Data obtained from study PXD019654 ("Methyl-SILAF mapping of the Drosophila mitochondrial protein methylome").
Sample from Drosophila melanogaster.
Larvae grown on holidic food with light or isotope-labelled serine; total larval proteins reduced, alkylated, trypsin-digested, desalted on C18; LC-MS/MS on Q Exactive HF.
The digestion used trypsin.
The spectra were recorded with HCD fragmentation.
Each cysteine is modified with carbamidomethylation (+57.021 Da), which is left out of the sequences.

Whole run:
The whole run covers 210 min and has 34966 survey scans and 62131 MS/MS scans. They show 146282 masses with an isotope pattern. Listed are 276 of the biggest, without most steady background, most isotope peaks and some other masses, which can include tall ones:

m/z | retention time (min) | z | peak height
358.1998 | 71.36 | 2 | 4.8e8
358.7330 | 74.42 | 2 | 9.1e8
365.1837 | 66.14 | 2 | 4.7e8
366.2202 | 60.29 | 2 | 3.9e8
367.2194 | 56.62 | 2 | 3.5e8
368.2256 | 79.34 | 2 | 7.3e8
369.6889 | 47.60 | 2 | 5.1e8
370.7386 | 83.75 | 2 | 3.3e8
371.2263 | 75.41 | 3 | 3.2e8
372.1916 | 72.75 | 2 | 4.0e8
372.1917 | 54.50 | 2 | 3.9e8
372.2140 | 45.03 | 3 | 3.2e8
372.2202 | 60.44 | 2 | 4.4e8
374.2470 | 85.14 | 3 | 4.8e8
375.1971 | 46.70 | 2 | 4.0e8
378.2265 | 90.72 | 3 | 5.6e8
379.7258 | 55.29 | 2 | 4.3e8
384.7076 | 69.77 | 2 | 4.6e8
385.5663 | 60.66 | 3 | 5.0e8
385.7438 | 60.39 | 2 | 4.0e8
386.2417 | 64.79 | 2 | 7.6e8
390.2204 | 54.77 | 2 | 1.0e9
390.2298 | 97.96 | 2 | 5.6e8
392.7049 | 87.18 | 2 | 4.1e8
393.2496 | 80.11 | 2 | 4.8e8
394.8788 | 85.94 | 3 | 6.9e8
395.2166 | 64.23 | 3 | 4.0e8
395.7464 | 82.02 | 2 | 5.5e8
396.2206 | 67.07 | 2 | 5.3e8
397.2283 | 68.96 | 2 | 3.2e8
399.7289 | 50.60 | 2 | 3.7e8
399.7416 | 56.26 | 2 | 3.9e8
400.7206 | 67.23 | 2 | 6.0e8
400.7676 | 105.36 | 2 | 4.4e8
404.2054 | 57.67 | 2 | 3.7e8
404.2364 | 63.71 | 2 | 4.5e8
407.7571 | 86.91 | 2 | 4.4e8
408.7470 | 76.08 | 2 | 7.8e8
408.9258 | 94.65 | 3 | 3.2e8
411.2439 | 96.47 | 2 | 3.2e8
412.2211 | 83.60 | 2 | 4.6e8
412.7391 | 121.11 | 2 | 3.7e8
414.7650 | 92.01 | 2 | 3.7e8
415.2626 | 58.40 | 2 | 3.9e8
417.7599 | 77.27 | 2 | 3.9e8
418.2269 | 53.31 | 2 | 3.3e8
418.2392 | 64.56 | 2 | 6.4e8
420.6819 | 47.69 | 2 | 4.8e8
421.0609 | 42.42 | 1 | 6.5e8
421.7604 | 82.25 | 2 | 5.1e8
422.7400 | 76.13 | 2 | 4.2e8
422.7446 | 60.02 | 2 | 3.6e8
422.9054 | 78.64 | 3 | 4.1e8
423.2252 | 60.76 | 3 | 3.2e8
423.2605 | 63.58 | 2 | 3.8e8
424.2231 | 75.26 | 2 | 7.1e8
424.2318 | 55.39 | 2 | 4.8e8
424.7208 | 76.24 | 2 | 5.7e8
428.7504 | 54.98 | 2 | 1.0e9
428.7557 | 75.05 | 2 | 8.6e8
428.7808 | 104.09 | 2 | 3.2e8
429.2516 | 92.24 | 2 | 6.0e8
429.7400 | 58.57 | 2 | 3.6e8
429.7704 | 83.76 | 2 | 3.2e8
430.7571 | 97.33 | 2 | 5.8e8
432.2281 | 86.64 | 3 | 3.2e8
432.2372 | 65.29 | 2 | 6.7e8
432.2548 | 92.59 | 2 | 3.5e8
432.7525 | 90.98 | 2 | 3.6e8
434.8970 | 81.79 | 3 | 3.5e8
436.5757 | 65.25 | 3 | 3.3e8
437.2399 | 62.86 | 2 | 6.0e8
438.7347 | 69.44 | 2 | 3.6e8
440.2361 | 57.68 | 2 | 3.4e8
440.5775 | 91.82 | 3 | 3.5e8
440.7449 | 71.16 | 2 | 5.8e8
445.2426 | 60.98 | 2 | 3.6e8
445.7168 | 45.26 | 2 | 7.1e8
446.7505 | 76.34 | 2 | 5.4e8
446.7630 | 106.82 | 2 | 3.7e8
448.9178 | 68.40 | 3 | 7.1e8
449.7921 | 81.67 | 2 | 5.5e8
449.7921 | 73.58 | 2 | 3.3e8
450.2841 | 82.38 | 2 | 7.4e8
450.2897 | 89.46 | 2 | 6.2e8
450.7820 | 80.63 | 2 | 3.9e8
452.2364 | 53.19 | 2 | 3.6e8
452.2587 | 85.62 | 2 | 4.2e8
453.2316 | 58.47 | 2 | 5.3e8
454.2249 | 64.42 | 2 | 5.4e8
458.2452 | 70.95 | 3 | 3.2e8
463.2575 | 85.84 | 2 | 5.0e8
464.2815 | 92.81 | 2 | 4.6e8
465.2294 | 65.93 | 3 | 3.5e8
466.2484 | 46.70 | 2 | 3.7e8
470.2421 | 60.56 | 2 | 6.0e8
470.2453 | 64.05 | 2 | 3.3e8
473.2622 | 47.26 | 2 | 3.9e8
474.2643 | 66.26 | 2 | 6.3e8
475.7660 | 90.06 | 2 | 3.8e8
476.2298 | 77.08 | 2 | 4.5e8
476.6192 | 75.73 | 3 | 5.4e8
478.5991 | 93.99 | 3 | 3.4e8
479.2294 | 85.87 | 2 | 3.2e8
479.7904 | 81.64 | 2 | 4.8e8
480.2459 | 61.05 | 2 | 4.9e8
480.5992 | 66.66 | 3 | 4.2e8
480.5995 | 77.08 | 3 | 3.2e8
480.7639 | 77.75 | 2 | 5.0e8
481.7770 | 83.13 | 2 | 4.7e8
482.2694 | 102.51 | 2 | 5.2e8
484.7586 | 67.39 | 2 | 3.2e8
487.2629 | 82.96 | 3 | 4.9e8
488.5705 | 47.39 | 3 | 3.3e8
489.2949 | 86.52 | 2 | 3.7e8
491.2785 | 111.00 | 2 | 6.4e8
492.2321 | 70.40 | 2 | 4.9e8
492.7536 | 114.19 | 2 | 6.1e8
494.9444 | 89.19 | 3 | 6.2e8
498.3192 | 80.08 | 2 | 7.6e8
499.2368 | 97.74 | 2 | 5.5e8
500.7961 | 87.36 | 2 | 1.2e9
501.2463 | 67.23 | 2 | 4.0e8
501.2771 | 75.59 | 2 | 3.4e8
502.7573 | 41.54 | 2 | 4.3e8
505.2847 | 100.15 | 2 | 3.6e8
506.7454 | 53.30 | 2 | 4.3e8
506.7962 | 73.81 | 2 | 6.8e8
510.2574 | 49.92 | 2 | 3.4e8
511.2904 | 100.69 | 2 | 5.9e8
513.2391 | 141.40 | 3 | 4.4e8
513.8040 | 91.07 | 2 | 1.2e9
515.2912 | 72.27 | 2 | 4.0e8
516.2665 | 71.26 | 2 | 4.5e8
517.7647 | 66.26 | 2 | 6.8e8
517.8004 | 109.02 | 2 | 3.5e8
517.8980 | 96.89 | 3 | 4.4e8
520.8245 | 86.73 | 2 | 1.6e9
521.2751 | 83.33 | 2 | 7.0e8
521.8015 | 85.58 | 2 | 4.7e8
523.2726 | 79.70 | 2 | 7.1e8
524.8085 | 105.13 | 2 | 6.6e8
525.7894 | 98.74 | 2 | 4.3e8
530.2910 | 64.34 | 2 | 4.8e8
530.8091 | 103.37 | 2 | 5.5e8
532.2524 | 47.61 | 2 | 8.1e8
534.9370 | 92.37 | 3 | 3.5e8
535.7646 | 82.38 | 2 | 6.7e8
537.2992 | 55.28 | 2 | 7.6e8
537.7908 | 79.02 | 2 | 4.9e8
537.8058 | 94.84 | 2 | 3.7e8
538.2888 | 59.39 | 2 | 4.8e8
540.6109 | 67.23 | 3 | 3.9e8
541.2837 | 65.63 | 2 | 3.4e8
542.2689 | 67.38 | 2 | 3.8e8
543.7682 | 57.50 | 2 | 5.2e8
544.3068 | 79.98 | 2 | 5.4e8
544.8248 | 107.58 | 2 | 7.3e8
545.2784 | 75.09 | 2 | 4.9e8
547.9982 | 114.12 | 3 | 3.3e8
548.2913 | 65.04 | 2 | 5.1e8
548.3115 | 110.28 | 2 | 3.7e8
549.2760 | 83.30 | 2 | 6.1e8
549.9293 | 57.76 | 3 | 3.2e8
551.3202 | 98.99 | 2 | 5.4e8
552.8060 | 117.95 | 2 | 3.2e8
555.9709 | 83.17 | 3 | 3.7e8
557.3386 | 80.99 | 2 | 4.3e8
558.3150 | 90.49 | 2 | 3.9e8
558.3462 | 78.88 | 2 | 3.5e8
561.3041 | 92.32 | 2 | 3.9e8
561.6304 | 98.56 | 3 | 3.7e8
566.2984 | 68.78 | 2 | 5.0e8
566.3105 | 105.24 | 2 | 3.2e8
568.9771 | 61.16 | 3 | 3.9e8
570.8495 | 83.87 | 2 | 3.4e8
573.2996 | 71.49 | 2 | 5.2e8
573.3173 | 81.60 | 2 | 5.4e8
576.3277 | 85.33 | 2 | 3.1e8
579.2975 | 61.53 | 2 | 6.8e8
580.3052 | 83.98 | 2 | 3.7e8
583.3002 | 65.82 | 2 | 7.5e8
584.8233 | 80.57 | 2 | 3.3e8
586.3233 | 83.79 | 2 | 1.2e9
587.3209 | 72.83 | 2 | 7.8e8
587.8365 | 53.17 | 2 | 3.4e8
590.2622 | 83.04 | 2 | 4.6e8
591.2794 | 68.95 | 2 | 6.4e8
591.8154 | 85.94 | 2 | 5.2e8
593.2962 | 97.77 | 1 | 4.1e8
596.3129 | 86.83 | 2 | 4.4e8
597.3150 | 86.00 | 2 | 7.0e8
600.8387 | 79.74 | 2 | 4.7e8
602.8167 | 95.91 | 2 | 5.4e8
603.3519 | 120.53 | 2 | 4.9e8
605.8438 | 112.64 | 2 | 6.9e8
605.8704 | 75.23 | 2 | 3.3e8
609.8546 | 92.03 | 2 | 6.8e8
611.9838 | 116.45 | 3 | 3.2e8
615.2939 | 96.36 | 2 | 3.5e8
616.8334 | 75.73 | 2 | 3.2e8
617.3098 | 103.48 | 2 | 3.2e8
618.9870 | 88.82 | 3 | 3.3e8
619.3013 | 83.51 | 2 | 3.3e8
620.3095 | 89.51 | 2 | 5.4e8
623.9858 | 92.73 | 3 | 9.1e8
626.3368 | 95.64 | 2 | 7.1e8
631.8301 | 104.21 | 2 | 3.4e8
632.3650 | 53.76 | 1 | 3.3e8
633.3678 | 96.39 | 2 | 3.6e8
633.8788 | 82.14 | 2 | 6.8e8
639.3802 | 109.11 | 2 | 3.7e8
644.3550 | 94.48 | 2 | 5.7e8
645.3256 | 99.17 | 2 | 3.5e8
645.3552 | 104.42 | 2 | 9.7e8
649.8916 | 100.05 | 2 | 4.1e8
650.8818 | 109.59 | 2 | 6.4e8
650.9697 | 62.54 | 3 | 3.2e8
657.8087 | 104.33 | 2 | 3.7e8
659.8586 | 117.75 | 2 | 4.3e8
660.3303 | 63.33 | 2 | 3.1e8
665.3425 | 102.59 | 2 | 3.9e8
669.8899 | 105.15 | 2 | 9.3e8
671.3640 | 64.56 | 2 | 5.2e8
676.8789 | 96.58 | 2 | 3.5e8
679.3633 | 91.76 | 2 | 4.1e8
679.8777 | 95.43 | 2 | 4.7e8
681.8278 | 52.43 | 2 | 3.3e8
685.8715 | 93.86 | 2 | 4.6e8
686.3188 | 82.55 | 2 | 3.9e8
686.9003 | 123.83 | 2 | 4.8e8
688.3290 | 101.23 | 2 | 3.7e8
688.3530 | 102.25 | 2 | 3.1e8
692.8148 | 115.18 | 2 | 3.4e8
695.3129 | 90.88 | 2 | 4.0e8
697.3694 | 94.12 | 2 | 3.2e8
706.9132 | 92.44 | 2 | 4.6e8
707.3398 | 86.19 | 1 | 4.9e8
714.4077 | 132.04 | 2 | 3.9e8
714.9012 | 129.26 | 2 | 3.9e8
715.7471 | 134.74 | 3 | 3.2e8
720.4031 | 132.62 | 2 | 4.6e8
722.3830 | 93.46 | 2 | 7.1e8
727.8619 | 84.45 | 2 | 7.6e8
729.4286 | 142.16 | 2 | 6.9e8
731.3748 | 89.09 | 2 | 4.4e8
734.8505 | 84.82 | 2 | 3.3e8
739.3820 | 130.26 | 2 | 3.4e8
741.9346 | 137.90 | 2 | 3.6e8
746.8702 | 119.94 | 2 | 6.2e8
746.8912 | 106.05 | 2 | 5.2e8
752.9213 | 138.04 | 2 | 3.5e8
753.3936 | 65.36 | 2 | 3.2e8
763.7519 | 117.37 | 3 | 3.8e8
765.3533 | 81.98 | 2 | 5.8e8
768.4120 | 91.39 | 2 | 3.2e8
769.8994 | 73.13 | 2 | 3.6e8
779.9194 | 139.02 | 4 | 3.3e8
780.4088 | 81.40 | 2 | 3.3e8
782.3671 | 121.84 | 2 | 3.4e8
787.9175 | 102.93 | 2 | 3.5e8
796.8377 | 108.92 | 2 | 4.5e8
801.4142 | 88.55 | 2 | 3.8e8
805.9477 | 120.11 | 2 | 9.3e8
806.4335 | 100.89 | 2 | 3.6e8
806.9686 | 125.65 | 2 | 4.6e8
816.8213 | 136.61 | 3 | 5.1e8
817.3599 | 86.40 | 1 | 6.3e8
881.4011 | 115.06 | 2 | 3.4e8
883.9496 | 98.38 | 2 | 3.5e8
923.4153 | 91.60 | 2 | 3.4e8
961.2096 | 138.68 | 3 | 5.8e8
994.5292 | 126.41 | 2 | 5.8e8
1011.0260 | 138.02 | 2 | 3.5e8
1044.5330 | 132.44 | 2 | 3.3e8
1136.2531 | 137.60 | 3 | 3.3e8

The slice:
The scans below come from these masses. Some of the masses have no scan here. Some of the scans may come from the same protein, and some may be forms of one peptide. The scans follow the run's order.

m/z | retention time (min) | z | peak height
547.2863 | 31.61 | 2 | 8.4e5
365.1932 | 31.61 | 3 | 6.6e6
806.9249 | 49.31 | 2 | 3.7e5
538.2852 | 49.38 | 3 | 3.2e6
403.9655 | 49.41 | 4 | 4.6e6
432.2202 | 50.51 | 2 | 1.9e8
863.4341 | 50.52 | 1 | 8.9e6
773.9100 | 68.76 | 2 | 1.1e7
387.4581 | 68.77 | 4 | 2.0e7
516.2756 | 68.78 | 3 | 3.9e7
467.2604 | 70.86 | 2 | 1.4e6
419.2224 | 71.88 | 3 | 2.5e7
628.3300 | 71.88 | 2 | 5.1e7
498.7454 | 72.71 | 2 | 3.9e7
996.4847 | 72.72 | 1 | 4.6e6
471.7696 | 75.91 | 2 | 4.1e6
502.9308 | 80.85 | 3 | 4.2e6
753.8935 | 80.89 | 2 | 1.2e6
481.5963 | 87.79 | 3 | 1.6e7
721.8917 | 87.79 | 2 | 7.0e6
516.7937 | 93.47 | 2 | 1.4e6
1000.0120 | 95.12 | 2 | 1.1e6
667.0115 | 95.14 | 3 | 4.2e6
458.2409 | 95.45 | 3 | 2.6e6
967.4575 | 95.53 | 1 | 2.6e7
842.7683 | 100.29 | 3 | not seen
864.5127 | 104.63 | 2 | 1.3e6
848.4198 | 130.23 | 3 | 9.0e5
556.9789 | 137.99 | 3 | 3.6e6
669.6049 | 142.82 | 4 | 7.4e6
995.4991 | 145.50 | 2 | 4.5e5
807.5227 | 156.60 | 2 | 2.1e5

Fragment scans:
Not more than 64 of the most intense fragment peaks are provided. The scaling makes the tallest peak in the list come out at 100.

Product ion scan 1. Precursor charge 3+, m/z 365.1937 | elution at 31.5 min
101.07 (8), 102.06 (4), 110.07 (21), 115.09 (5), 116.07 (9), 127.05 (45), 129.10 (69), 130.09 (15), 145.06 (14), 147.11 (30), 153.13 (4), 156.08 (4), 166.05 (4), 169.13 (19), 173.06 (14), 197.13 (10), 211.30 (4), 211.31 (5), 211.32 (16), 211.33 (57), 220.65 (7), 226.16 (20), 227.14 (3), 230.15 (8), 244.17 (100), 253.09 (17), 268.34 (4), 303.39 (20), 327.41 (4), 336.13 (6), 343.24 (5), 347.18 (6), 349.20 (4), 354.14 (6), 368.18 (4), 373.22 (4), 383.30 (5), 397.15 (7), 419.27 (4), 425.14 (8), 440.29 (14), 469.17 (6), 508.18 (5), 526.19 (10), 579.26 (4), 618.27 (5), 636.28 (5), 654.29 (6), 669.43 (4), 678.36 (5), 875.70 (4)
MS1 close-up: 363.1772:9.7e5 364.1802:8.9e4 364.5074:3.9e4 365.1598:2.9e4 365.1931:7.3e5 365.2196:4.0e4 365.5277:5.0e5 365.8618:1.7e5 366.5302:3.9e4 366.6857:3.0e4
What each peak is: {"147.11": "y(1) +K", "244.17": "y(2) +P", "343.24": "y(3) +V", "440.29": "y(4) +P", "220.65": "y(4)^2", "669.43": "y(6) +TK", "173.06": "b(2) +GD", "425.14": "b(4) +DH", "526.19": "b(5) +T", "654.29": "b(6) +K", "129.10": "y(1)-18", "130.09": "y(1)-17", "226.16": "y(2)-18", "227.14": "y(2)-17", "508.18": "b(5)-18", "636.28": "b(6)-18", "145.06": "a(2)", "397.15": "a(4)", "336.13": "internal DHT-18", "354.14": "internal DHT", "469.17": "internal DDHT", "110.07": "immonium H"}
Proposed peptides:
* GDDHTKPVPK: 99%
Protein: Citrate transport protein (sea, Q7KSQ0)

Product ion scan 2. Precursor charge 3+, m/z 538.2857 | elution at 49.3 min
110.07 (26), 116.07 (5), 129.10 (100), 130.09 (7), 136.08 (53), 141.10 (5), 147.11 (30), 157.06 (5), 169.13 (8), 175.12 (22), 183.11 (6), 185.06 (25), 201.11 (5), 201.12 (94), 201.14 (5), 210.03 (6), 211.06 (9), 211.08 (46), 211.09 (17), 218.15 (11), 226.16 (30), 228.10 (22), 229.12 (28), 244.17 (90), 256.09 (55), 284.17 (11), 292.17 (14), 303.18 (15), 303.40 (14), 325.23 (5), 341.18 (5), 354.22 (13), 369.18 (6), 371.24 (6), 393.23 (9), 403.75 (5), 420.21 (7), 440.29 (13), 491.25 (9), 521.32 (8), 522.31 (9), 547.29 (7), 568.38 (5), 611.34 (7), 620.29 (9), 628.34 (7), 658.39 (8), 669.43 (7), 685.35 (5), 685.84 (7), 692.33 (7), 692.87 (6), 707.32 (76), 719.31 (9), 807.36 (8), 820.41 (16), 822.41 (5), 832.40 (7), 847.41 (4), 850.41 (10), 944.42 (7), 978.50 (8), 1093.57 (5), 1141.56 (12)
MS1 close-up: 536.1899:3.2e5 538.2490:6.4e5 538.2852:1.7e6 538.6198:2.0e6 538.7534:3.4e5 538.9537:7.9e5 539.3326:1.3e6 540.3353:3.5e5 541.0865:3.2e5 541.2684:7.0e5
Against scan 1, this peptide measures about 519.28 Da heavier. Shared peaks include that scan's y(1), y(2), y(4) and y(6). Moved by the same mass: that scan's b(2) to 692.33 (b(6) here), b(4) to 944.42 (b(8) here).
What each peak is: {"147.11": "y(1) +K", "244.17": "y(2) +P", "440.29": "y(4) +PV", "568.38": "y(5) +K", "669.43": "y(6) +T", "403.75": "y(7)^2 +H", "1093.57": "y(10) +GDD", "547.29": "y(10)^2", "611.34": "y(11)^2 +K", "692.87": "y(12)^2 +Y", "229.12": "b(2) +DL", "692.33": "b(6)", "807.36": "b(7) +D", "944.42": "b(8) +H", "685.35": "b(12)^2", "129.10": "y(1)-18", "130.09": "y(1)-17", "226.16": "y(2)-18", "325.23": "y(3)-18", "201.12": "a(2)", "110.07": "immonium H", "136.08": "immonium Y", "685.84": "b(12)^2 isotope"}
Proposed peptides:
* DLYKGDDHTKPVPK: 99%
Protein: Citrate transport protein (sea, Q7KSQ0)

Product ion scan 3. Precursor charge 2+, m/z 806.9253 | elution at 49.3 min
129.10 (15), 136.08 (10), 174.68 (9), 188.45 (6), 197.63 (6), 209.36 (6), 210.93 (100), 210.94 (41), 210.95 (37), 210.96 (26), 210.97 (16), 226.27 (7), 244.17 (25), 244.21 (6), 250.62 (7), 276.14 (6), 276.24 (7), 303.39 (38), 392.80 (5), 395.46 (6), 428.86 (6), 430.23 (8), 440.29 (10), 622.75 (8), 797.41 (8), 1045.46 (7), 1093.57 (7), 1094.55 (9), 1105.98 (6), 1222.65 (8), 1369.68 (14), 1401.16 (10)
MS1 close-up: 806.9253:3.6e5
The same neutral mass as scan 2, at another charge and at about the same time. The peaks in common include scan 2's y(2), y(4) and y(10).
What each peak is: {"244.17": "y(2) +PK", "440.29": "y(4) +PV", "1093.57": "y(10)", "1045.46": "b(9)", "1369.68": "b(12) +KPV", "129.10": "y(1)-18", "136.08": "immonium Y"}
Proposed peptides:
* DLYKGDDHTKPVPK: 90%
Protein: Citrate transport protein (sea, Q7KSQ0)

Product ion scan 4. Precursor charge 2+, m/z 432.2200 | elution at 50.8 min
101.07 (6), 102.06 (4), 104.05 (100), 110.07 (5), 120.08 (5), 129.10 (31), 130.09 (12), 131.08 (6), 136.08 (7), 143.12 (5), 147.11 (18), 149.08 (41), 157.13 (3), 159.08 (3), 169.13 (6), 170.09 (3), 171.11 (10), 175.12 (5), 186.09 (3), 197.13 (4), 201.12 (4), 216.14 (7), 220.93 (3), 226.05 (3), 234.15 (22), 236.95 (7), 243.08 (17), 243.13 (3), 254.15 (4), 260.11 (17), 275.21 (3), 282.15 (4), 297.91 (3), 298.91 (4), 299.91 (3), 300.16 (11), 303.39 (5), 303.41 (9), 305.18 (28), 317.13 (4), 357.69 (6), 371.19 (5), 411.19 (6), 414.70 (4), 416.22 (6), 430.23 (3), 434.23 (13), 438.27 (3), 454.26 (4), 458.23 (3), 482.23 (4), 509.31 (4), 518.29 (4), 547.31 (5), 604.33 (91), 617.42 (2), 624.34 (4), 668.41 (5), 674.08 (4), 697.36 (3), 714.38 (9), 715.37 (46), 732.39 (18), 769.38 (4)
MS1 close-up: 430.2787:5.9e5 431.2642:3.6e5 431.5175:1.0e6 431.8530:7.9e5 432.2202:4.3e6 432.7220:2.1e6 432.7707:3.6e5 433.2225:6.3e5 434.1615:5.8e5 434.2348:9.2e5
What each peak is: {"147.11": "y(1) +K", "234.15": "y(2) +S", "305.18": "y(3) +A", "434.23": "y(4) +E", "547.31": "y(5) +L", "604.33": "y(6) +G", "732.39": "y(7) +Q", "260.11": "b(2) +MQ", "317.13": "b(3) +G", "129.10": "y(1)-18", "130.09": "y(1)-17", "216.14": "y(2)-18", "416.22": "y(4)-18", "714.38": "y(7)-18", "715.37": "y(7)-17", "357.69": "y(7)-18^2", "243.08": "b(2)-17", "131.08": "internal AS-28", "143.12": "internal GL-28", "159.08": "internal AS", "171.11": "internal GL", "186.09": "internal QG", "243.13": "internal LE", "282.15": "internal GLE-18", "300.16": "internal GLE", "371.19": "internal GLEA", "101.07": "immonium Q", "102.06": "immonium E", "104.05": "immonium M"}
Proposed peptides:
* MQGLEASK: 99%
Protein: Citrate transport protein (sea, Q7KSQ0)

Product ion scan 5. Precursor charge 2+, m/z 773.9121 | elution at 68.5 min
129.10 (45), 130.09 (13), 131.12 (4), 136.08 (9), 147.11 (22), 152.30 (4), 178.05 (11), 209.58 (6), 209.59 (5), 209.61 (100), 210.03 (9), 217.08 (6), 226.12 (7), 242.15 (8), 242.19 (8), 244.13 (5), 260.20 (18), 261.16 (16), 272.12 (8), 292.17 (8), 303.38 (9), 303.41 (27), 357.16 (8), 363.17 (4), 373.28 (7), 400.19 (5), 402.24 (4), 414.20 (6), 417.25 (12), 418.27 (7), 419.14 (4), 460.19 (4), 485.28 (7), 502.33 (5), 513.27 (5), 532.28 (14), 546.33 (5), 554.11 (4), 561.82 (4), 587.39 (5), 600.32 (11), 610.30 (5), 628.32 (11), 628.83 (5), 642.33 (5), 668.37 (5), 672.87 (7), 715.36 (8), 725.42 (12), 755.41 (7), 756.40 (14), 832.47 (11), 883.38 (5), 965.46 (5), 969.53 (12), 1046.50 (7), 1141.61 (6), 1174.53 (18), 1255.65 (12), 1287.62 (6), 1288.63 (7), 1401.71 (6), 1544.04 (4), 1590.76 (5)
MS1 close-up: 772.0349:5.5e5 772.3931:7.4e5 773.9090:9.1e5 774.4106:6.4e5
What each peak is: {"147.11": "y(1) +K", "260.20": "y(2) +L", "373.28": "y(3) +I", "502.33": "y(4) +E", "832.47": "y(7) +CAV", "969.53": "y(8) +H", "1141.61": "y(10) +TA", "1255.65": "y(11) +N", "628.32": "y(11)^2", "292.17": "b(2) +YK", "715.36": "b(6)", "1174.53": "b(10)", "1287.62": "b(11) +I", "129.10": "y(1)-18", "130.09": "y(1)-17", "242.19": "y(2)-18", "460.19": "internal CAVE", "136.08": "immonium Y"}
Proposed peptides:
* YKNTAHCAVEILK: 99%
Protein: Citrate transport protein (sea, Q7KSQ0)

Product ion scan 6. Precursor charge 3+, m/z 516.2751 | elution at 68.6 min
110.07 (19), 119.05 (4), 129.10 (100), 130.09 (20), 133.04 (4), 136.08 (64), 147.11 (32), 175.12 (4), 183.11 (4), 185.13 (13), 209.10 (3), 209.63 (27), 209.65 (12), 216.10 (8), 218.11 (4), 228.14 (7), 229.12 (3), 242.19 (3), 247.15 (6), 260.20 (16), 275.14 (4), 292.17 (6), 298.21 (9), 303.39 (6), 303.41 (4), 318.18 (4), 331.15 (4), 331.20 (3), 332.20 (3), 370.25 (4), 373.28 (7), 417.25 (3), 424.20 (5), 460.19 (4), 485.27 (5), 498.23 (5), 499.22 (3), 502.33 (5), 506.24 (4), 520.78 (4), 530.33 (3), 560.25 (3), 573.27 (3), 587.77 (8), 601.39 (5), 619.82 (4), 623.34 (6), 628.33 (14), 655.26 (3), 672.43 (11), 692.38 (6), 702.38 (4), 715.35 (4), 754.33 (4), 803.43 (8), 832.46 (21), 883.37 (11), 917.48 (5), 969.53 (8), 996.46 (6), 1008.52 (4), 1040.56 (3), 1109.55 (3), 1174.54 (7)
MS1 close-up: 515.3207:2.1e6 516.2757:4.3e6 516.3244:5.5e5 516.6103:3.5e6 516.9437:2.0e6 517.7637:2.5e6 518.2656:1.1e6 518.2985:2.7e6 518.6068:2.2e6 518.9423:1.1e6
The same neutral mass as scan 5, at another charge and at about the same time. The peaks in common include that scan's b(10), y(1), y(2), y(3), y(4), y(7), y(8) and y(11)^2.
What each peak is: {"147.11": "y(1) +K", "260.20": "y(2) +L", "373.28": "y(3) +I", "502.33": "y(4) +E", "601.39": "y(5) +V", "672.43": "y(6) +A", "832.46": "y(7) +C", "969.53": "y(8) +H", "485.27": "y(8)^2", "1040.56": "y(9) +A", "520.78": "y(9)^2", "628.33": "y(11)^2 +NT", "692.38": "y(12)^2 +K", "292.17": "b(2) +YK", "715.35": "b(6)", "1174.54": "b(10)", "587.77": "b(10)^2", "129.10": "y(1)-18", "130.09": "y(1)-17", "242.19": "y(2)-18", "619.82": "y(11)-17^2", "275.14": "b(2)-17", "209.10": "internal AH", "216.10": "internal NT", "229.12": "internal VE", "331.15": "internal CAV", "424.20": "internal NTAH", "460.19": "internal CAVE", "110.07": "immonium H", "133.04": "immonium C(cam)", "136.08": "immonium Y"}
Proposed peptides:
* YKNTAHCAVEILK: 99%
Protein: Citrate transport protein (sea, Q7KSQ0)
Probable second peptide in the scan: INTGDLVNGK (2+), giving b(2) 228.14, y(3) 318.18, y(4) 417.25, y(5) 530.33, y(7) 702.38, y(8) 803.43, y(9) 917.48

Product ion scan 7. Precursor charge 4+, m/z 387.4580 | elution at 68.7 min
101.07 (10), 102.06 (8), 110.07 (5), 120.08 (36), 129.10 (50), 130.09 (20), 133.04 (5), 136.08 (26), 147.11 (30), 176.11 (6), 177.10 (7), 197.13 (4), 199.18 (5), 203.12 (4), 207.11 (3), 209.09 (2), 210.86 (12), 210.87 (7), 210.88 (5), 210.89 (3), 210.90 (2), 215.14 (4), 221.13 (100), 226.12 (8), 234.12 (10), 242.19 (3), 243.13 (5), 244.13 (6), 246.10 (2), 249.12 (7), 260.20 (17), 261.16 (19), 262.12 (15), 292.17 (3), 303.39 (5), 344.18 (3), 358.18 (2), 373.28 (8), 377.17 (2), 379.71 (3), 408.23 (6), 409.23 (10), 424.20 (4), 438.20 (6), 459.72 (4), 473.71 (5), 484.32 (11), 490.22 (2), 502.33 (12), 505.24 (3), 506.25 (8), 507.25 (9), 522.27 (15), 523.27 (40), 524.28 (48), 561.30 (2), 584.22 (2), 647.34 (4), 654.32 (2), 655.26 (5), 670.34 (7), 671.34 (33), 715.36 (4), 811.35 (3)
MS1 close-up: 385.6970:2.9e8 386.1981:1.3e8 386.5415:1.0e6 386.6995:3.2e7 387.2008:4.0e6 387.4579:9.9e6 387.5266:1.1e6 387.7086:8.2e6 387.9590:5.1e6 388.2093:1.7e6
The same neutral mass as scan 6, in a different charge state and at about the same time. Recurring here: scan 6's b(2), b(6), y(1), y(2), y(3) and y(4).
What each peak is: {"147.11": "y(1) +K", "260.20": "y(2) +L", "373.28": "y(3) +I", "502.33": "y(4) +E", "292.17": "b(2) +YK", "715.36": "b(6)", "358.18": "b(6)^2", "438.20": "b(7)^2 +C", "473.71": "b(8)^2 +A", "129.10": "y(1)-18", "130.09": "y(1)-17", "242.19": "y(2)-18", "484.32": "y(4)-18", "408.23": "y(7)-17^2", "424.20": "internal NTAH", "102.06": "immonium E", "110.07": "immonium H", "133.04": "immonium C(cam)", "136.08": "immonium Y"}
Proposed peptides:
* YKNTAHCAVEILK: 99%
Protein: Citrate transport protein (sea, Q7KSQ0)

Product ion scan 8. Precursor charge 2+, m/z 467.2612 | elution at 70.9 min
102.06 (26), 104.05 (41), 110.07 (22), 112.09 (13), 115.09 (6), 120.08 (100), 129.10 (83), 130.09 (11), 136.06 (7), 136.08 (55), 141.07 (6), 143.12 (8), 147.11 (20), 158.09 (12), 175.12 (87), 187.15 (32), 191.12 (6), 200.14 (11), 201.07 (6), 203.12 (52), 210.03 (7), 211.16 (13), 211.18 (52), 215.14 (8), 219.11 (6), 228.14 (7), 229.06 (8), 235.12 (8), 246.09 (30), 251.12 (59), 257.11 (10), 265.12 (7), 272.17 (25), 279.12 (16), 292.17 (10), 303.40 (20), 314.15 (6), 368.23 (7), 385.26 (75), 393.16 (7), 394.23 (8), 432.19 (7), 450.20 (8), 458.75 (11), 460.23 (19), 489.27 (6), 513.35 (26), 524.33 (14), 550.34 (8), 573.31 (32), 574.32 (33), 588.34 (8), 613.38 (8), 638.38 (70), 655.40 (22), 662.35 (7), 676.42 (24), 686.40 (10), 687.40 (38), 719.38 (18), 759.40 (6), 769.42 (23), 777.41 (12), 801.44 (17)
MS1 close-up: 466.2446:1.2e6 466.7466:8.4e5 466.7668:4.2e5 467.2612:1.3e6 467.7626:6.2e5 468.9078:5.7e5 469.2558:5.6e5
What each peak is: {"175.12": "y(1) +R", "272.17": "y(2) +P", "655.40": "y(5) +NLR", "279.12": "b(2) +FM", "393.16": "b(3) +N", "662.35": "b(5) +LR", "759.40": "b(6) +P", "158.09": "y(1)-17", "524.33": "y(4)-17", "638.38": "y(5)-17", "769.42": "y(6)-17", "251.12": "a(2)", "458.75": "prec-17^2", "104.05": "immonium M", "112.09": "immonium R-17", "120.08": "immonium F"}
Proposed peptides:
* FMNLRPR: 90%
Protein: Protein croquemort (crq, Q27367)

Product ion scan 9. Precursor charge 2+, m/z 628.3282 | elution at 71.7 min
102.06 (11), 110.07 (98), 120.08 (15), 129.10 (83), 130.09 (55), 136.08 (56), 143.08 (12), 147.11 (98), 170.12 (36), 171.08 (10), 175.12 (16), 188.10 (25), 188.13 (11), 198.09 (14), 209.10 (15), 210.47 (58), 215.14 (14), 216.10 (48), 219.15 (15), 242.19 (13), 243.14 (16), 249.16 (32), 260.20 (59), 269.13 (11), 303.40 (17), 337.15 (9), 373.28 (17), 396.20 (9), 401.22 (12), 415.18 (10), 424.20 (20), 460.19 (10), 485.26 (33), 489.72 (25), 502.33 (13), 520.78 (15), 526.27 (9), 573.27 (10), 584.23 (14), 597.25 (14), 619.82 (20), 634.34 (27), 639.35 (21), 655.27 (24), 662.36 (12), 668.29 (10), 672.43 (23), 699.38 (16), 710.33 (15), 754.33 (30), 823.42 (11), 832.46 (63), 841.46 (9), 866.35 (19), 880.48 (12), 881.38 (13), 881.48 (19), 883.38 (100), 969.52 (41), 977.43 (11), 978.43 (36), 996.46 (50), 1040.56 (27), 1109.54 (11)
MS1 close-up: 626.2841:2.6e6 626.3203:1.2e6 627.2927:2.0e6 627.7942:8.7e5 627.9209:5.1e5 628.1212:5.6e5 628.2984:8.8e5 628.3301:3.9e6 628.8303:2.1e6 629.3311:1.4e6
Against scan 7, this peptide measures about 291.16 Da lighter. The peaks in common include scan 7's y(1), y(2), y(3) and y(4). Moved by the same mass: that scan's b(6) to 424.20 (b(4) here).
What each peak is: {"147.11": "y(1) +K", "260.20": "y(2) +L", "373.28": "y(3) +I", "502.33": "y(4) +E", "672.43": "y(6) +AV", "832.46": "y(7) +C", "969.52": "y(8) +H", "485.26": "y(8)^2", "1040.56": "y(9) +A", "520.78": "y(9)^2", "216.10": "b(2) +NT", "424.20": "b(4) +AH", "584.23": "b(5) +C", "655.27": "b(6) +A", "754.33": "b(7) +V", "883.38": "b(8) +E", "996.46": "b(9) +I", "1109.54": "b(10) +L", "129.10": "y(1)-18", "130.09": "y(1)-17", "242.19": "y(2)-18", "198.09": "b(2)-18", "269.13": "b(3)-18", "866.35": "b(8)-17", "188.10": "a(2)", "396.20": "a(4)", "619.82": "prec-17^2", "209.10": "internal AH", "215.14": "internal EI-28", "243.14": "internal EI", "460.19": "internal CAVE", "102.06": "immonium E", "110.07": "immonium H"}
Proposed peptides:
* NTAHCAVEILK: 99%
Protein: Citrate transport protein (sea, Q7KSQ0)

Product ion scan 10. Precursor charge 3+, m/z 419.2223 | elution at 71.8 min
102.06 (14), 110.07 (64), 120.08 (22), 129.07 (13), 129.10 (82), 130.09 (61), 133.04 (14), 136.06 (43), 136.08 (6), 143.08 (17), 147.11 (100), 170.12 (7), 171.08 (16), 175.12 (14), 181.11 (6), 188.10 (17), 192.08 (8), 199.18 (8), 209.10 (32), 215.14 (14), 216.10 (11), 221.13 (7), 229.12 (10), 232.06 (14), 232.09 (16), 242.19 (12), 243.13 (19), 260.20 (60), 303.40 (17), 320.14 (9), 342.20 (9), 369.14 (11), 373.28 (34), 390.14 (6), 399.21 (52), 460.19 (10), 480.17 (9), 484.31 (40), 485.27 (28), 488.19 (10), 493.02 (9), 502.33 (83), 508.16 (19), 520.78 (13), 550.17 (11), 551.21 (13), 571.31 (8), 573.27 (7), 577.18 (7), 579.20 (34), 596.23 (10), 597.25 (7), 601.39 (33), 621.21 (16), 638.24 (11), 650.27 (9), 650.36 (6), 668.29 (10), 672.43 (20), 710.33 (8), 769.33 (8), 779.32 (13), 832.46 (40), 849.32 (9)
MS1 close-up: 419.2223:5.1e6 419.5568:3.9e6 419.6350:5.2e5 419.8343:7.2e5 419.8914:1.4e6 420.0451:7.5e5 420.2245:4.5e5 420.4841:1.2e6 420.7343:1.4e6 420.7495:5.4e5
The same neutral mass as scan 9, in a different charge state and at about the same time. Recurring here: scan 9's y(1), y(2), y(3), y(4), y(6), y(7), y(8)^2 and y(9)^2.
What each peak is: {"147.11": "y(1) +K", "260.20": "y(2) +L", "373.28": "y(3) +I", "502.33": "y(4) +E", "601.39": "y(5) +V", "672.43": "y(6) +A", "832.46": "y(7) +C", "485.27": "y(8)^2 +H", "520.78": "y(9)^2 +A", "571.31": "y(10)^2 +T", "216.10": "b(2) +NT", "129.10": "y(1)-18", "130.09": "y(1)-17", "242.19": "y(2)-18", "484.31": "y(4)-18", "638.24": "b(6)-17", "188.10": "a(2)", "181.11": "internal AH-28", "209.10": "internal AH", "215.14": "internal EI-28", "229.12": "internal VE", "243.13": "internal EI", "342.20": "internal VEI", "369.14": "internal AHC", "460.19": "internal CAVE", "102.06": "immonium E", "110.07": "immonium H", "133.04": "immonium C(cam)"}
Proposed peptides:
* NTAHCAVEILK: 99%
Protein: Citrate transport protein (sea, Q7KSQ0)

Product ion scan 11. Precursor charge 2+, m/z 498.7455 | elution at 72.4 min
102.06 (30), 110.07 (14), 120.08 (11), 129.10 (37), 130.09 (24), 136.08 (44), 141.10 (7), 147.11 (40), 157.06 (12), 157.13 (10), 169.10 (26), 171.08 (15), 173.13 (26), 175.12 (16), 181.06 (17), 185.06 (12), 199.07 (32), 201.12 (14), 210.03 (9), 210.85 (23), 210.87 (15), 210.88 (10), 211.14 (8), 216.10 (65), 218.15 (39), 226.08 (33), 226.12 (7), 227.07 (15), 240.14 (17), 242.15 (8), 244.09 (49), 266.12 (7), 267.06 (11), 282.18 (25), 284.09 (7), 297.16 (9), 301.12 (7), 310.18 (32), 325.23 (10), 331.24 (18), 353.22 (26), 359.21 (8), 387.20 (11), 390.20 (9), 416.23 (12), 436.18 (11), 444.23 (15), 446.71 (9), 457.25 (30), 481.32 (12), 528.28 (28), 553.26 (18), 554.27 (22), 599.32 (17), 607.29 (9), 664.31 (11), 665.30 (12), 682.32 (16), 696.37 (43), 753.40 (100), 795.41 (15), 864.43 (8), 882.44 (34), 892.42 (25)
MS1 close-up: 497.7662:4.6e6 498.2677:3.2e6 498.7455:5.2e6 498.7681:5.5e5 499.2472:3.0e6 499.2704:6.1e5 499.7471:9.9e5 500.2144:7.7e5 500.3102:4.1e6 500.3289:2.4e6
What each peak is: {"147.11": "y(1) +K", "310.18": "y(2) +Y", "457.25": "y(3) +F", "528.28": "y(4) +A", "599.32": "y(5) +A", "696.37": "y(6) +P", "753.40": "y(7) +G", "882.44": "y(8) +E", "244.09": "b(2) +NE", "301.12": "b(3) +G", "129.10": "y(1)-18", "130.09": "y(1)-17", "864.43": "y(8)-18", "226.08": "b(2)-18", "227.07": "b(2)-17", "284.09": "b(3)-17", "216.10": "a(2)", "141.10": "internal PA-28", "169.10": "internal PA", "226.12": "internal GPA", "240.14": "internal PAA", "297.16": "internal GPAA", "387.20": "internal PAAF", "102.06": "immonium E", "120.08": "immonium F", "136.08": "immonium Y"}
Proposed peptides:
* NEGPAAFYK: 99%
Protein: Citrate transport protein (sea, Q7KSQ0)

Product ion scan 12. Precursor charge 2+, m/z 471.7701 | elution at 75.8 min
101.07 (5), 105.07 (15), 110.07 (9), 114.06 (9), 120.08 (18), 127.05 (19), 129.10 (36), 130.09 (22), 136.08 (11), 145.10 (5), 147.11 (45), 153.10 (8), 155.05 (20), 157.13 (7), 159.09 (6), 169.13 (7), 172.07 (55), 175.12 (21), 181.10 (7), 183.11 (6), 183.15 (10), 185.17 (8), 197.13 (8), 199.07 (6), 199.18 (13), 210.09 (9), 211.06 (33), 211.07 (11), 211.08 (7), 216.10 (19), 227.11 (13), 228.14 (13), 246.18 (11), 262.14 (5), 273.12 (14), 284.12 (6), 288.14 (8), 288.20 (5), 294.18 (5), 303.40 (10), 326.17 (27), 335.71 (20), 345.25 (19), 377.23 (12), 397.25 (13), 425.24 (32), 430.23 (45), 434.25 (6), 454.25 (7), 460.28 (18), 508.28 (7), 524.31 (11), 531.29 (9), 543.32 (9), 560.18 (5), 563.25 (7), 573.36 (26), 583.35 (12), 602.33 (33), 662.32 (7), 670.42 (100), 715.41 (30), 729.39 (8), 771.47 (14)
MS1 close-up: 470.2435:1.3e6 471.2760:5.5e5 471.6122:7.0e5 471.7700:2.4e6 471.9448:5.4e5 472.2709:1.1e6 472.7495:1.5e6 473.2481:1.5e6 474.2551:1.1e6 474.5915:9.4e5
What each peak is: {"147.11": "y(1) +K", "246.18": "y(2) +V", "345.25": "y(3) +V", "460.28": "y(4) +D", "573.36": "y(5) +L", "670.42": "y(6) +P", "335.71": "y(6)^2", "771.47": "y(7) +T", "172.07": "b(2) +GN", "273.12": "b(3) +T", "129.10": "y(1)-18", "130.09": "y(1)-17", "377.23": "y(7)-18^2", "434.25": "y(8)-18^2", "155.05": "b(2)-17", "326.17": "internal PLD", "425.24": "internal PLDV", "524.31": "internal PLDVV"}
Proposed peptides:
* GNTPLDVVK: 99%
Protein: Citrate transport protein (sea, Q7KSQ0)

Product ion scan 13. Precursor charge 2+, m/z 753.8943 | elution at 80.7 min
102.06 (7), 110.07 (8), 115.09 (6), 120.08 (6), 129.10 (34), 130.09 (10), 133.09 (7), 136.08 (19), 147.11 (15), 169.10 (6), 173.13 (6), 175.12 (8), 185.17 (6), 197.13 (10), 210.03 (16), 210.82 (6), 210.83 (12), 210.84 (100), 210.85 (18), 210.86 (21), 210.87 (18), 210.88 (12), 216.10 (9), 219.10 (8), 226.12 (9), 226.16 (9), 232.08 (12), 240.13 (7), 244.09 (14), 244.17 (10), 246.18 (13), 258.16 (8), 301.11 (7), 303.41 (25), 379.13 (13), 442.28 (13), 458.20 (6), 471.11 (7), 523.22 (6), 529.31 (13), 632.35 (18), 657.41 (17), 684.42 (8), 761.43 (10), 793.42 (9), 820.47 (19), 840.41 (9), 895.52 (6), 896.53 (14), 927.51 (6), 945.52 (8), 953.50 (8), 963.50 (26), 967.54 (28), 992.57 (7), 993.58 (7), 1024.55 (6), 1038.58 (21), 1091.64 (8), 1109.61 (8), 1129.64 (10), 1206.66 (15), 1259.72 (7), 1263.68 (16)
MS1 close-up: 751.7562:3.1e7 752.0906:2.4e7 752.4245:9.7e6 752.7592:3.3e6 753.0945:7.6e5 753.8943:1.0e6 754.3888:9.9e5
Relative to scan 11, the neutral mass is about 510.30 Da heavier. Shared peaks include that scan's b(2) and b(3). Moved by the same mass: that scan's y(1) to 657.41 (y(6) here), y(2) to 820.47 (y(7) here), y(3) to 967.54 (y(8) here), y(4) to 1038.58 (y(9) here), y(5) to 1109.61 (y(10) here).
What each peak is: {"175.12": "y(1) +R", "529.31": "y(5)", "657.41": "y(6) +K", "820.47": "y(7) +Y", "967.54": "y(8) +F", "1038.58": "y(9) +A", "1109.61": "y(10) +A", "1206.66": "y(11) +P", "1263.68": "y(12) +G", "632.35": "y(12)^2", "244.09": "b(2) +NE", "301.11": "b(3) +G", "523.22": "b(6)-17", "216.10": "a(2)", "226.12": "internal GPA", "240.13": "internal PAA", "102.06": "immonium E", "120.08": "immonium F", "136.08": "immonium Y"}
Proposed peptides:
* NEGPAAFYKGTVPR: 99%
Protein: Citrate transport protein (sea, Q7KSQ0)

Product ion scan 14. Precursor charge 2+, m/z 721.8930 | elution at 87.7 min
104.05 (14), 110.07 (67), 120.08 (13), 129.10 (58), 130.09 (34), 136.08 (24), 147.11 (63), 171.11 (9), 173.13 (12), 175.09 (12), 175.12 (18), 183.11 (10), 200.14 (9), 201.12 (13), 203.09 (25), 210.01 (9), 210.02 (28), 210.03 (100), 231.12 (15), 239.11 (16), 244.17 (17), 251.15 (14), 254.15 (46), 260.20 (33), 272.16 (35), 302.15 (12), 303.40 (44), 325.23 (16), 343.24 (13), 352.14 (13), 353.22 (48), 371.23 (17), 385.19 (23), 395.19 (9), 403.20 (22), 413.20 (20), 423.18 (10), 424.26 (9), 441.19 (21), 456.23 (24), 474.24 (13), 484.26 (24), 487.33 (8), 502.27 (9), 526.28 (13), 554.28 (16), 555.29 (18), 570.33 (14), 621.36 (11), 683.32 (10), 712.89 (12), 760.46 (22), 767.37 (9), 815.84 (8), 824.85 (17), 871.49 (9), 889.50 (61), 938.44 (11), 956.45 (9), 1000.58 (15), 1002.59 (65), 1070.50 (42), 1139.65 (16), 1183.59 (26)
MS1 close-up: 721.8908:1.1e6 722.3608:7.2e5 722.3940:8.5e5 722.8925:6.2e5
What each peak is: {"147.11": "y(1) +K", "260.20": "y(2) +L", "487.33": "y(4) +NL", "760.46": "y(7) +TTA", "889.50": "y(8) +E", "1002.59": "y(9) +L", "1139.65": "y(10) +H", "570.33": "y(10)^2", "203.09": "b(2) +MA", "441.19": "b(4) +TH", "554.28": "b(5) +L", "683.32": "b(6) +E", "956.45": "b(9) +TTA", "1070.50": "b(10) +N", "1183.59": "b(11) +L", "129.10": "y(1)-18", "130.09": "y(1)-17", "871.49": "y(8)-18", "423.18": "b(4)-18", "938.44": "b(9)-18", "175.09": "a(2)", "413.20": "a(4)", "526.28": "a(5)", "712.89": "prec-18^2", "239.11": "internal TH", "251.15": "internal HL", "104.05": "immonium M", "110.07": "immonium H"}
Proposed peptides:
* MATHLETTANLLK: 99%
Protein: Pterin-4-alpha-carbinolamine dehydratase (Pcd, O76454)

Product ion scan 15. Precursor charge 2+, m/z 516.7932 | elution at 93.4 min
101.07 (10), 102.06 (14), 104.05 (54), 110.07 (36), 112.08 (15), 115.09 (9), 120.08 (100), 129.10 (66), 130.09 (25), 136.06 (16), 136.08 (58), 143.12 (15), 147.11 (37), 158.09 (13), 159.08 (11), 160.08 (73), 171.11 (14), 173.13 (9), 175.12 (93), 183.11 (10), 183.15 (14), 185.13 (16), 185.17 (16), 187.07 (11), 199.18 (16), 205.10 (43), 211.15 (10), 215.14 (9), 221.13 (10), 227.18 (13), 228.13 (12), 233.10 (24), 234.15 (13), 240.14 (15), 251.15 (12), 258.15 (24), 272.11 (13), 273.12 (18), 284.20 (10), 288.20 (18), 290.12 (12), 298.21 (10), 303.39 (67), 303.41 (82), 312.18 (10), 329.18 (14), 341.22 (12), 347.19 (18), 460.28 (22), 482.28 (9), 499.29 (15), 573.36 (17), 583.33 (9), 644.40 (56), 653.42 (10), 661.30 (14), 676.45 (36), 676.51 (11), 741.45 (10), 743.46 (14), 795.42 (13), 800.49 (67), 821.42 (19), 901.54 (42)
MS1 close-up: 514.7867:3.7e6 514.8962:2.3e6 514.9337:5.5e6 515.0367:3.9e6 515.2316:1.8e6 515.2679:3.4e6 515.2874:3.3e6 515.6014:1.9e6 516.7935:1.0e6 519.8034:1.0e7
What each peak is: {"147.11": "y(1) +K", "347.19": "y(3) +AE", "460.28": "y(4) +L", "573.36": "y(5) +L", "644.40": "y(6) +A", "743.46": "y(7) +V", "800.49": "y(8) +G", "901.54": "y(9) +T", "233.10": "b(2) +MT", "290.12": "b(3) +G", "129.10": "y(1)-18", "130.09": "y(1)-17", "258.15": "y(2)-18", "329.18": "y(3)-18", "272.11": "b(3)-18", "205.10": "a(2)", "228.13": "internal GVA", "284.20": "internal VAL", "298.21": "internal ALL", "341.22": "internal GVAL", "102.06": "immonium E", "104.05": "immonium M"}
Proposed peptides:
* MTGVALLAEK: 99%
Protein: Pterin-4-alpha-carbinolamine dehydratase (Pcd, O76454)

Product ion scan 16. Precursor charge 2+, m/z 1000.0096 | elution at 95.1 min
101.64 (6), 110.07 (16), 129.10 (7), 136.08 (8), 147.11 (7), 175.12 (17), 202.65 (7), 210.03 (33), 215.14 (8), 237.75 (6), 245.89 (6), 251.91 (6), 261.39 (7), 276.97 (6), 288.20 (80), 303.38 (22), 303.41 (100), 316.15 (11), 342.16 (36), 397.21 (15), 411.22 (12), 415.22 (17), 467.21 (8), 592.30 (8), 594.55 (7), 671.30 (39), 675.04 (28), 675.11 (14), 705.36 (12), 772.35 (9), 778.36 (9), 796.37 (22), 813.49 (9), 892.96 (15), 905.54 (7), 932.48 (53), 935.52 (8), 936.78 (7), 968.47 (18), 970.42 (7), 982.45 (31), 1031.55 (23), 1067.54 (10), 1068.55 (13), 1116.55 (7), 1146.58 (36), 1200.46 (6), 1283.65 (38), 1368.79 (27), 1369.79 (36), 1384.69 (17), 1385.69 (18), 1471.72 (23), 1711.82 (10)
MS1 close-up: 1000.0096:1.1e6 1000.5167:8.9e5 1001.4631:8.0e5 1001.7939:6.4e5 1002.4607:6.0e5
What each peak is: {"175.12": "y(1) +R", "288.20": "y(2) +I", "705.36": "y(6)", "932.48": "y(9) +GGL", "1031.55": "y(10) +V", "1146.58": "y(11) +D", "1283.65": "y(12) +H", "1384.69": "y(13) +T", "1471.72": "y(14) +S", "892.96": "y(17)^2 +VTL", "415.22": "b(4)", "968.47": "b(9)", "1067.54": "b(10) +V", "1711.82": "b(17)", "397.21": "b(4)-18", "316.15": "internal DVT", "110.07": "immonium H", "1068.55": "b(10) isotope", "1385.69": "y(13) isotope"}
Proposed peptides:
* VDVTLSTHDVGGLSSQDIR: 99%
Protein: Pterin-4-alpha-carbinolamine dehydratase (Pcd, O76454)

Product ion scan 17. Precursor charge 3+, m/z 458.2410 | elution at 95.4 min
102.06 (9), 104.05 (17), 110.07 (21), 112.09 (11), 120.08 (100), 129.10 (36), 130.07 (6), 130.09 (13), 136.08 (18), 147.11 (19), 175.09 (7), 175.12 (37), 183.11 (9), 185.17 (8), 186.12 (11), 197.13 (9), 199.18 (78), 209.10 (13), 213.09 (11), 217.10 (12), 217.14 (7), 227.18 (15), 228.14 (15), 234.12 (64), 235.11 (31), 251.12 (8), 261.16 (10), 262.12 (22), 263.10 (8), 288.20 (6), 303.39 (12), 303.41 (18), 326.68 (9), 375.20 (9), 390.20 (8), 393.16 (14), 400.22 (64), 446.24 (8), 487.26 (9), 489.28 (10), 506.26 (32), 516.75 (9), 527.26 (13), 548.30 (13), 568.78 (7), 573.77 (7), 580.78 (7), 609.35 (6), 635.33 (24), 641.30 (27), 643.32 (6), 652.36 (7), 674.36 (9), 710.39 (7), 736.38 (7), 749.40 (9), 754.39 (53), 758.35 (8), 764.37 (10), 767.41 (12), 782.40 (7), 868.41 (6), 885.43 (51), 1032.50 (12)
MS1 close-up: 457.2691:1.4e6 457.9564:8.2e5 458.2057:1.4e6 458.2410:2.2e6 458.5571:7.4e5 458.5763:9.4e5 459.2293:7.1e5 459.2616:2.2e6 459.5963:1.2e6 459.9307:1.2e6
What each peak is: {"147.11": "y(1) +K", "261.16": "y(3) +GG", "390.20": "y(4) +E", "527.26": "y(5) +H", "641.30": "y(6) +N", "754.39": "y(7) +L", "885.43": "y(8) +M", "1032.50": "y(9) +F", "516.75": "y(9)^2", "573.77": "y(10)^2 +N", "227.18": "b(2) +II", "129.10": "y(1)-18", "130.09": "y(1)-17", "186.12": "y(2)-18", "736.38": "y(7)-18", "868.41": "y(8)-17", "199.18": "a(2)", "228.14": "internal IN", "234.12": "internal NF-28", "262.12": "internal NF", "375.20": "internal INF", "393.16": "internal NFM", "102.06": "immonium E", "104.05": "immonium M", "110.07": "immonium H", "120.08": "immonium F"}
Proposed peptides:
* IINFMLNHEGGK: 99%
Protein: Protein croquemort (crq, Q27367)

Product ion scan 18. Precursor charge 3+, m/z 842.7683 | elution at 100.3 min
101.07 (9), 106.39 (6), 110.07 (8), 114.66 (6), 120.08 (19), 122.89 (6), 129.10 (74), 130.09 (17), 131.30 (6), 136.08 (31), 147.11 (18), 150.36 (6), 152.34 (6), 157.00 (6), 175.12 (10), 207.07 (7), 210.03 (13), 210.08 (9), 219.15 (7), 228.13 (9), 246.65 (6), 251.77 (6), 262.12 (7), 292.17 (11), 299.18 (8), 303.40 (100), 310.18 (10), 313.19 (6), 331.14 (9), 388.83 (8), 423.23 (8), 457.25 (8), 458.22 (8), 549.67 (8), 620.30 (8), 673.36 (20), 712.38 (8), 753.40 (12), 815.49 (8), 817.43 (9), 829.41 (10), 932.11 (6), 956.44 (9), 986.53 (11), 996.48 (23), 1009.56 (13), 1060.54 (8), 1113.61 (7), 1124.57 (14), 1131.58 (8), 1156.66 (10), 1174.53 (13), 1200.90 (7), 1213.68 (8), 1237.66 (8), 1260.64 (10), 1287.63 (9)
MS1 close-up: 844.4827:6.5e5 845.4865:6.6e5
What each peak is: {"147.11": "y(1) +K", "310.18": "y(2) +Y", "457.25": "y(3) +F", "753.40": "y(7)", "996.48": "y(9) +NE", "1124.57": "y(10) +K", "1237.66": "y(11) +L", "292.17": "b(2) +YK", "1174.53": "b(10)", "1287.63": "b(11) +I", "129.10": "y(1)-18", "130.09": "y(1)-17", "331.14": "internal CAV", "110.07": "immonium H", "120.08": "immonium F", "136.08": "immonium Y"}
Proposed peptides:
* YKNTAHCAVEILKNEGPAAFYK picked at isotope +2: 90%
Protein: Citrate transport protein (sea, Q7KSQ0)

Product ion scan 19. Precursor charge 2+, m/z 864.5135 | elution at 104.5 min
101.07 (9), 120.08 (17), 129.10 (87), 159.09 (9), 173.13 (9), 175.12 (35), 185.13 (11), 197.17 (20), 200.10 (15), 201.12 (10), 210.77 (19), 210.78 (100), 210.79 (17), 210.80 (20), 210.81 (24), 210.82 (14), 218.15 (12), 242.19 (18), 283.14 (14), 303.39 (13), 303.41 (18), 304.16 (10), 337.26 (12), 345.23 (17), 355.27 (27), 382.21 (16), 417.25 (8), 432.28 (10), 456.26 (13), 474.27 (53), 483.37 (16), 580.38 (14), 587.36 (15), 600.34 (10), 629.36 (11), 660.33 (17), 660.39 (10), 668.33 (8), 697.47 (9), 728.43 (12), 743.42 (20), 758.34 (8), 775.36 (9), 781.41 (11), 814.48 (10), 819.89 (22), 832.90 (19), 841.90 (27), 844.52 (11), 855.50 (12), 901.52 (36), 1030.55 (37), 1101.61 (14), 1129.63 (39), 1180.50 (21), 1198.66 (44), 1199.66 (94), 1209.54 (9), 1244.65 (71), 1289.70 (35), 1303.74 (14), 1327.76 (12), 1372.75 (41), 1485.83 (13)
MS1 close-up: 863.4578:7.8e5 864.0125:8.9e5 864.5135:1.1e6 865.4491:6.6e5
What each peak is: none
Proposed peptides: unidentified

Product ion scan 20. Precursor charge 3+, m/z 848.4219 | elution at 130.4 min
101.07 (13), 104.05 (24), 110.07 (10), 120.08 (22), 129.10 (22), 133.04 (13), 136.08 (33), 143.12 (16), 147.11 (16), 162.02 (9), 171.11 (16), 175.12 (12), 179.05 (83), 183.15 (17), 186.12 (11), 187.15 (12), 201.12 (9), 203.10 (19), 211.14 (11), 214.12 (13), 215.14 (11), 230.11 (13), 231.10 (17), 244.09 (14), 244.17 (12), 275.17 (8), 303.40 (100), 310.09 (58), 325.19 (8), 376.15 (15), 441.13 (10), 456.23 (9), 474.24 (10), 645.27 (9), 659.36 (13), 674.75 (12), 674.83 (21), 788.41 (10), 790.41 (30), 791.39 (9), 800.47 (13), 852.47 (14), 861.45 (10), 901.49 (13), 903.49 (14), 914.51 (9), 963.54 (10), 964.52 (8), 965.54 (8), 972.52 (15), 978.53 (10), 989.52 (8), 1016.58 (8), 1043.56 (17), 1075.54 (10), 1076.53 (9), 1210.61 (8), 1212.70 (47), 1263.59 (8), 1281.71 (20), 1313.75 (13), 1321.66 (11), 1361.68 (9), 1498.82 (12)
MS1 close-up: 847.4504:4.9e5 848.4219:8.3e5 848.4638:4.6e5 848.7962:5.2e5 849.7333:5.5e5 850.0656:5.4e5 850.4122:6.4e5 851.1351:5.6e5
What each peak is: none
Proposed peptides: unknown

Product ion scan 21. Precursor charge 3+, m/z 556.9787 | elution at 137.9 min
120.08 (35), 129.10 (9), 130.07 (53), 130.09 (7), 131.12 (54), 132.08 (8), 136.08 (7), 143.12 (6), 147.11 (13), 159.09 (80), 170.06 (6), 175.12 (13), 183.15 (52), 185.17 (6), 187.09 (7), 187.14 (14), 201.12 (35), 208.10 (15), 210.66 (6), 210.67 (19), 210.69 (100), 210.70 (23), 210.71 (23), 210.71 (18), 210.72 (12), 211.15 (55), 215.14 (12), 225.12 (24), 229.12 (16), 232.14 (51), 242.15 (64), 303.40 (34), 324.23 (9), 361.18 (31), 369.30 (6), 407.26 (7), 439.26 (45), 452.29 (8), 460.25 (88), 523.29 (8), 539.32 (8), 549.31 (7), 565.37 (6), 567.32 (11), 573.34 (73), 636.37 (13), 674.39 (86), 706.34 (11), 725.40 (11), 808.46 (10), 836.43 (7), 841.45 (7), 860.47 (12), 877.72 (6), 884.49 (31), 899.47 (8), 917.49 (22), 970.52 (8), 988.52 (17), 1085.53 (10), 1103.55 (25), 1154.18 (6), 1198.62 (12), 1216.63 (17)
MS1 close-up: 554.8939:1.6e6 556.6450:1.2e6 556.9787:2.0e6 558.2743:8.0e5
What each peak is: {"175.12": "y(1) +R", "232.14": "y(2) +G", "361.18": "y(3) +E", "460.25": "y(4) +V", "573.34": "y(5) +L", "674.39": "y(6) +T", "860.47": "y(7) +W", "917.49": "y(8) +G", "988.52": "y(9) +A", "1103.55": "y(10) +D", "1216.63": "y(11) +L", "242.15": "b(2) +LQ", "452.29": "b(4) +PL", "565.37": "b(5) +L", "808.46": "b(8) +DAG", "970.52": "y(9)-18", "1085.53": "y(10)-18", "1198.62": "y(11)-18", "225.12": "b(2)-17", "183.15": "internal PL-28", "187.14": "internal TL-28", "201.12": "internal LD-28", "211.15": "internal PL", "215.14": "internal TL", "229.12": "internal LD", "324.23": "internal PLL", "439.26": "internal PLLD", "567.32": "internal PLLDAG", "159.09": "immonium W"}
Proposed peptides:
* LQPLLDAGWTLVEGR picked at isotope +1: 99%
Protein: Pterin-4-alpha-carbinolamine dehydratase (Pcd, O76454)

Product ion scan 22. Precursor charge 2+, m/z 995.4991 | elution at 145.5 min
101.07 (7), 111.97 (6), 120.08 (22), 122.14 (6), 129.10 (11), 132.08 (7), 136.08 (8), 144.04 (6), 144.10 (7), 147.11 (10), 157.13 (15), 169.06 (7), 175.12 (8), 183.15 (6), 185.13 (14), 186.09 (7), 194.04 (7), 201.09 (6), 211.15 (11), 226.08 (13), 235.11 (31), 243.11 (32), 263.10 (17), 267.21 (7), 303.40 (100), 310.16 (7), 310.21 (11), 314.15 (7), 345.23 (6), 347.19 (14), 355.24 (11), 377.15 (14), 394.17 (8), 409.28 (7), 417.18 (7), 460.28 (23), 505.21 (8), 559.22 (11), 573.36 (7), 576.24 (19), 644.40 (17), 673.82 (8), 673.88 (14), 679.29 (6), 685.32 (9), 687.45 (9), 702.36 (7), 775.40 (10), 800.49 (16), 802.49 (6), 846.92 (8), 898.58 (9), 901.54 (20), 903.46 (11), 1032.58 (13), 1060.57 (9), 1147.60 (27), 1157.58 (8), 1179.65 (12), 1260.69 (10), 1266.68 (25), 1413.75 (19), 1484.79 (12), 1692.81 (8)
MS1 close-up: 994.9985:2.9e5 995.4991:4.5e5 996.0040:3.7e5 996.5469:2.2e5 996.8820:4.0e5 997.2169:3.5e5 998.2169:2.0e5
What each peak is: {"147.11": "y(1) +K", "347.19": "y(3) +AE", "460.28": "y(4) +L", "573.36": "y(5) +L", "644.40": "y(6) +A", "800.49": "y(8) +GV", "901.54": "y(9) +T", "1032.58": "y(10) +M", "1179.65": "y(11) +F", "1266.68": "y(12) +S", "1413.75": "y(13) +F", "1484.79": "y(14) +A", "263.10": "b(2) +DF", "377.15": "b(3) +N", "505.21": "b(4) +Q", "576.24": "b(5) +A", "129.10": "y(1)-18", "559.22": "b(5)-17", "235.11": "a(2)", "314.15": "internal NQA", "101.07": "immonium Q", "120.08": "immonium F"}
Proposed peptides:
* DFNQAFSFMTGVALLAEK picked at isotope +1: 99%
Protein: Pterin-4-alpha-carbinolamine dehydratase (Pcd, O76454)

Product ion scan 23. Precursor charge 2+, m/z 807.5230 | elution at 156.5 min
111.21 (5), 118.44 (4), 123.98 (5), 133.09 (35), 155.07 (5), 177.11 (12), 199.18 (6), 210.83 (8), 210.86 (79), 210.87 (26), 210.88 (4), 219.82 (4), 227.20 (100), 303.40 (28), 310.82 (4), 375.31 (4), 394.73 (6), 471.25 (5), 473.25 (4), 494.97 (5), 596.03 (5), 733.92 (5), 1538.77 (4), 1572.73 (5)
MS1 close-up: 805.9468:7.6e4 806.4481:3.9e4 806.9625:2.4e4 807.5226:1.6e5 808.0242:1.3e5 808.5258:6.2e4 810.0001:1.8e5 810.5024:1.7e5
What each peak is: none
Proposed peptides: no peptide assigned

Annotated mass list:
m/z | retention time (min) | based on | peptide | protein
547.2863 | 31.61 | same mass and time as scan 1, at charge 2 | GDDHTKPVPK | sea
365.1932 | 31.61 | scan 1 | GDDHTKPVPK | sea
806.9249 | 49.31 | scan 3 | DLYKGDDHTKPVPK | sea
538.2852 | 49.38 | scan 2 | DLYKGDDHTKPVPK | sea
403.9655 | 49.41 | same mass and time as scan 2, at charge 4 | DLYKGDDHTKPVPK | sea
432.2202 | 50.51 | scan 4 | MQGLEASK | sea
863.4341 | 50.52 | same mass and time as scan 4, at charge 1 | MQGLEASK | sea
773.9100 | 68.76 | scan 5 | YKNTAHCAVEILK | sea
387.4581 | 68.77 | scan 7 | YKNTAHCAVEILK | sea
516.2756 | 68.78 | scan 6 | YKNTAHCAVEILK | sea
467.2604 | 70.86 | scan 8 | FMNLRPR | crq
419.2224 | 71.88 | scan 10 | NTAHCAVEILK | sea
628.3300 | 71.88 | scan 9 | NTAHCAVEILK | sea
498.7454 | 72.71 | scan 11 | NEGPAAFYK | sea
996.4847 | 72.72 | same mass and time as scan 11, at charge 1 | NEGPAAFYK | sea
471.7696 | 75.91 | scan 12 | GNTPLDVVK | sea
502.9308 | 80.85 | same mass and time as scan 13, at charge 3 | NEGPAAFYKGTVPR | sea
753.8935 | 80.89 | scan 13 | NEGPAAFYKGTVPR | sea
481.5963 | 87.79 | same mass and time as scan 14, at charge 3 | MATHLETTANLLK | Pcd
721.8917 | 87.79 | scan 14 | MATHLETTANLLK | Pcd
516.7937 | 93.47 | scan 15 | MTGVALLAEK | Pcd
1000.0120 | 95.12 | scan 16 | VDVTLSTHDVGGLSSQDIR | Pcd
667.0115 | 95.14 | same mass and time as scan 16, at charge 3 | VDVTLSTHDVGGLSSQDIR | Pcd
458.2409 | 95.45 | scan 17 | IINFMLNHEGGK | crq
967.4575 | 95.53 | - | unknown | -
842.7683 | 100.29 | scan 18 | YKNTAHCAVEILKNEGPAAFYK picked at isotope +2 | sea
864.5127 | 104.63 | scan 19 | unknown | -
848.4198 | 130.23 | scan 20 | unknown | -
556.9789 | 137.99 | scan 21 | LQPLLDAGWTLVEGR picked at isotope +1 | Pcd
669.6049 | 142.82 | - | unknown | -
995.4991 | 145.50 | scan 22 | DFNQAFSFMTGVALLAEK picked at isotope +1 | Pcd
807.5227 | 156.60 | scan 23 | unknown | -

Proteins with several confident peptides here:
- Scans 1, 2, 3, 4, 5, 6, 7, 9, 10, 11, 12, 13 and 18: 9 peptides of Citrate transport protein (sea, Q7KSQ0). These scans cover residues 215-228, 245-253 and 256-290 of its 317 residues.
- Scans 8 and 17: 2 peptides of Protein croquemort (crq, Q27367). These scans cover residues 160-171 and 287-293 of its 491 residues.
- Scans 14, 15, 16, 21 and 22: 5 peptides of Pterin-4-alpha-carbinolamine dehydratase (Pcd, O76454). These scans cover residues 105-119, 130-147 and 161-192 of its 192 residues.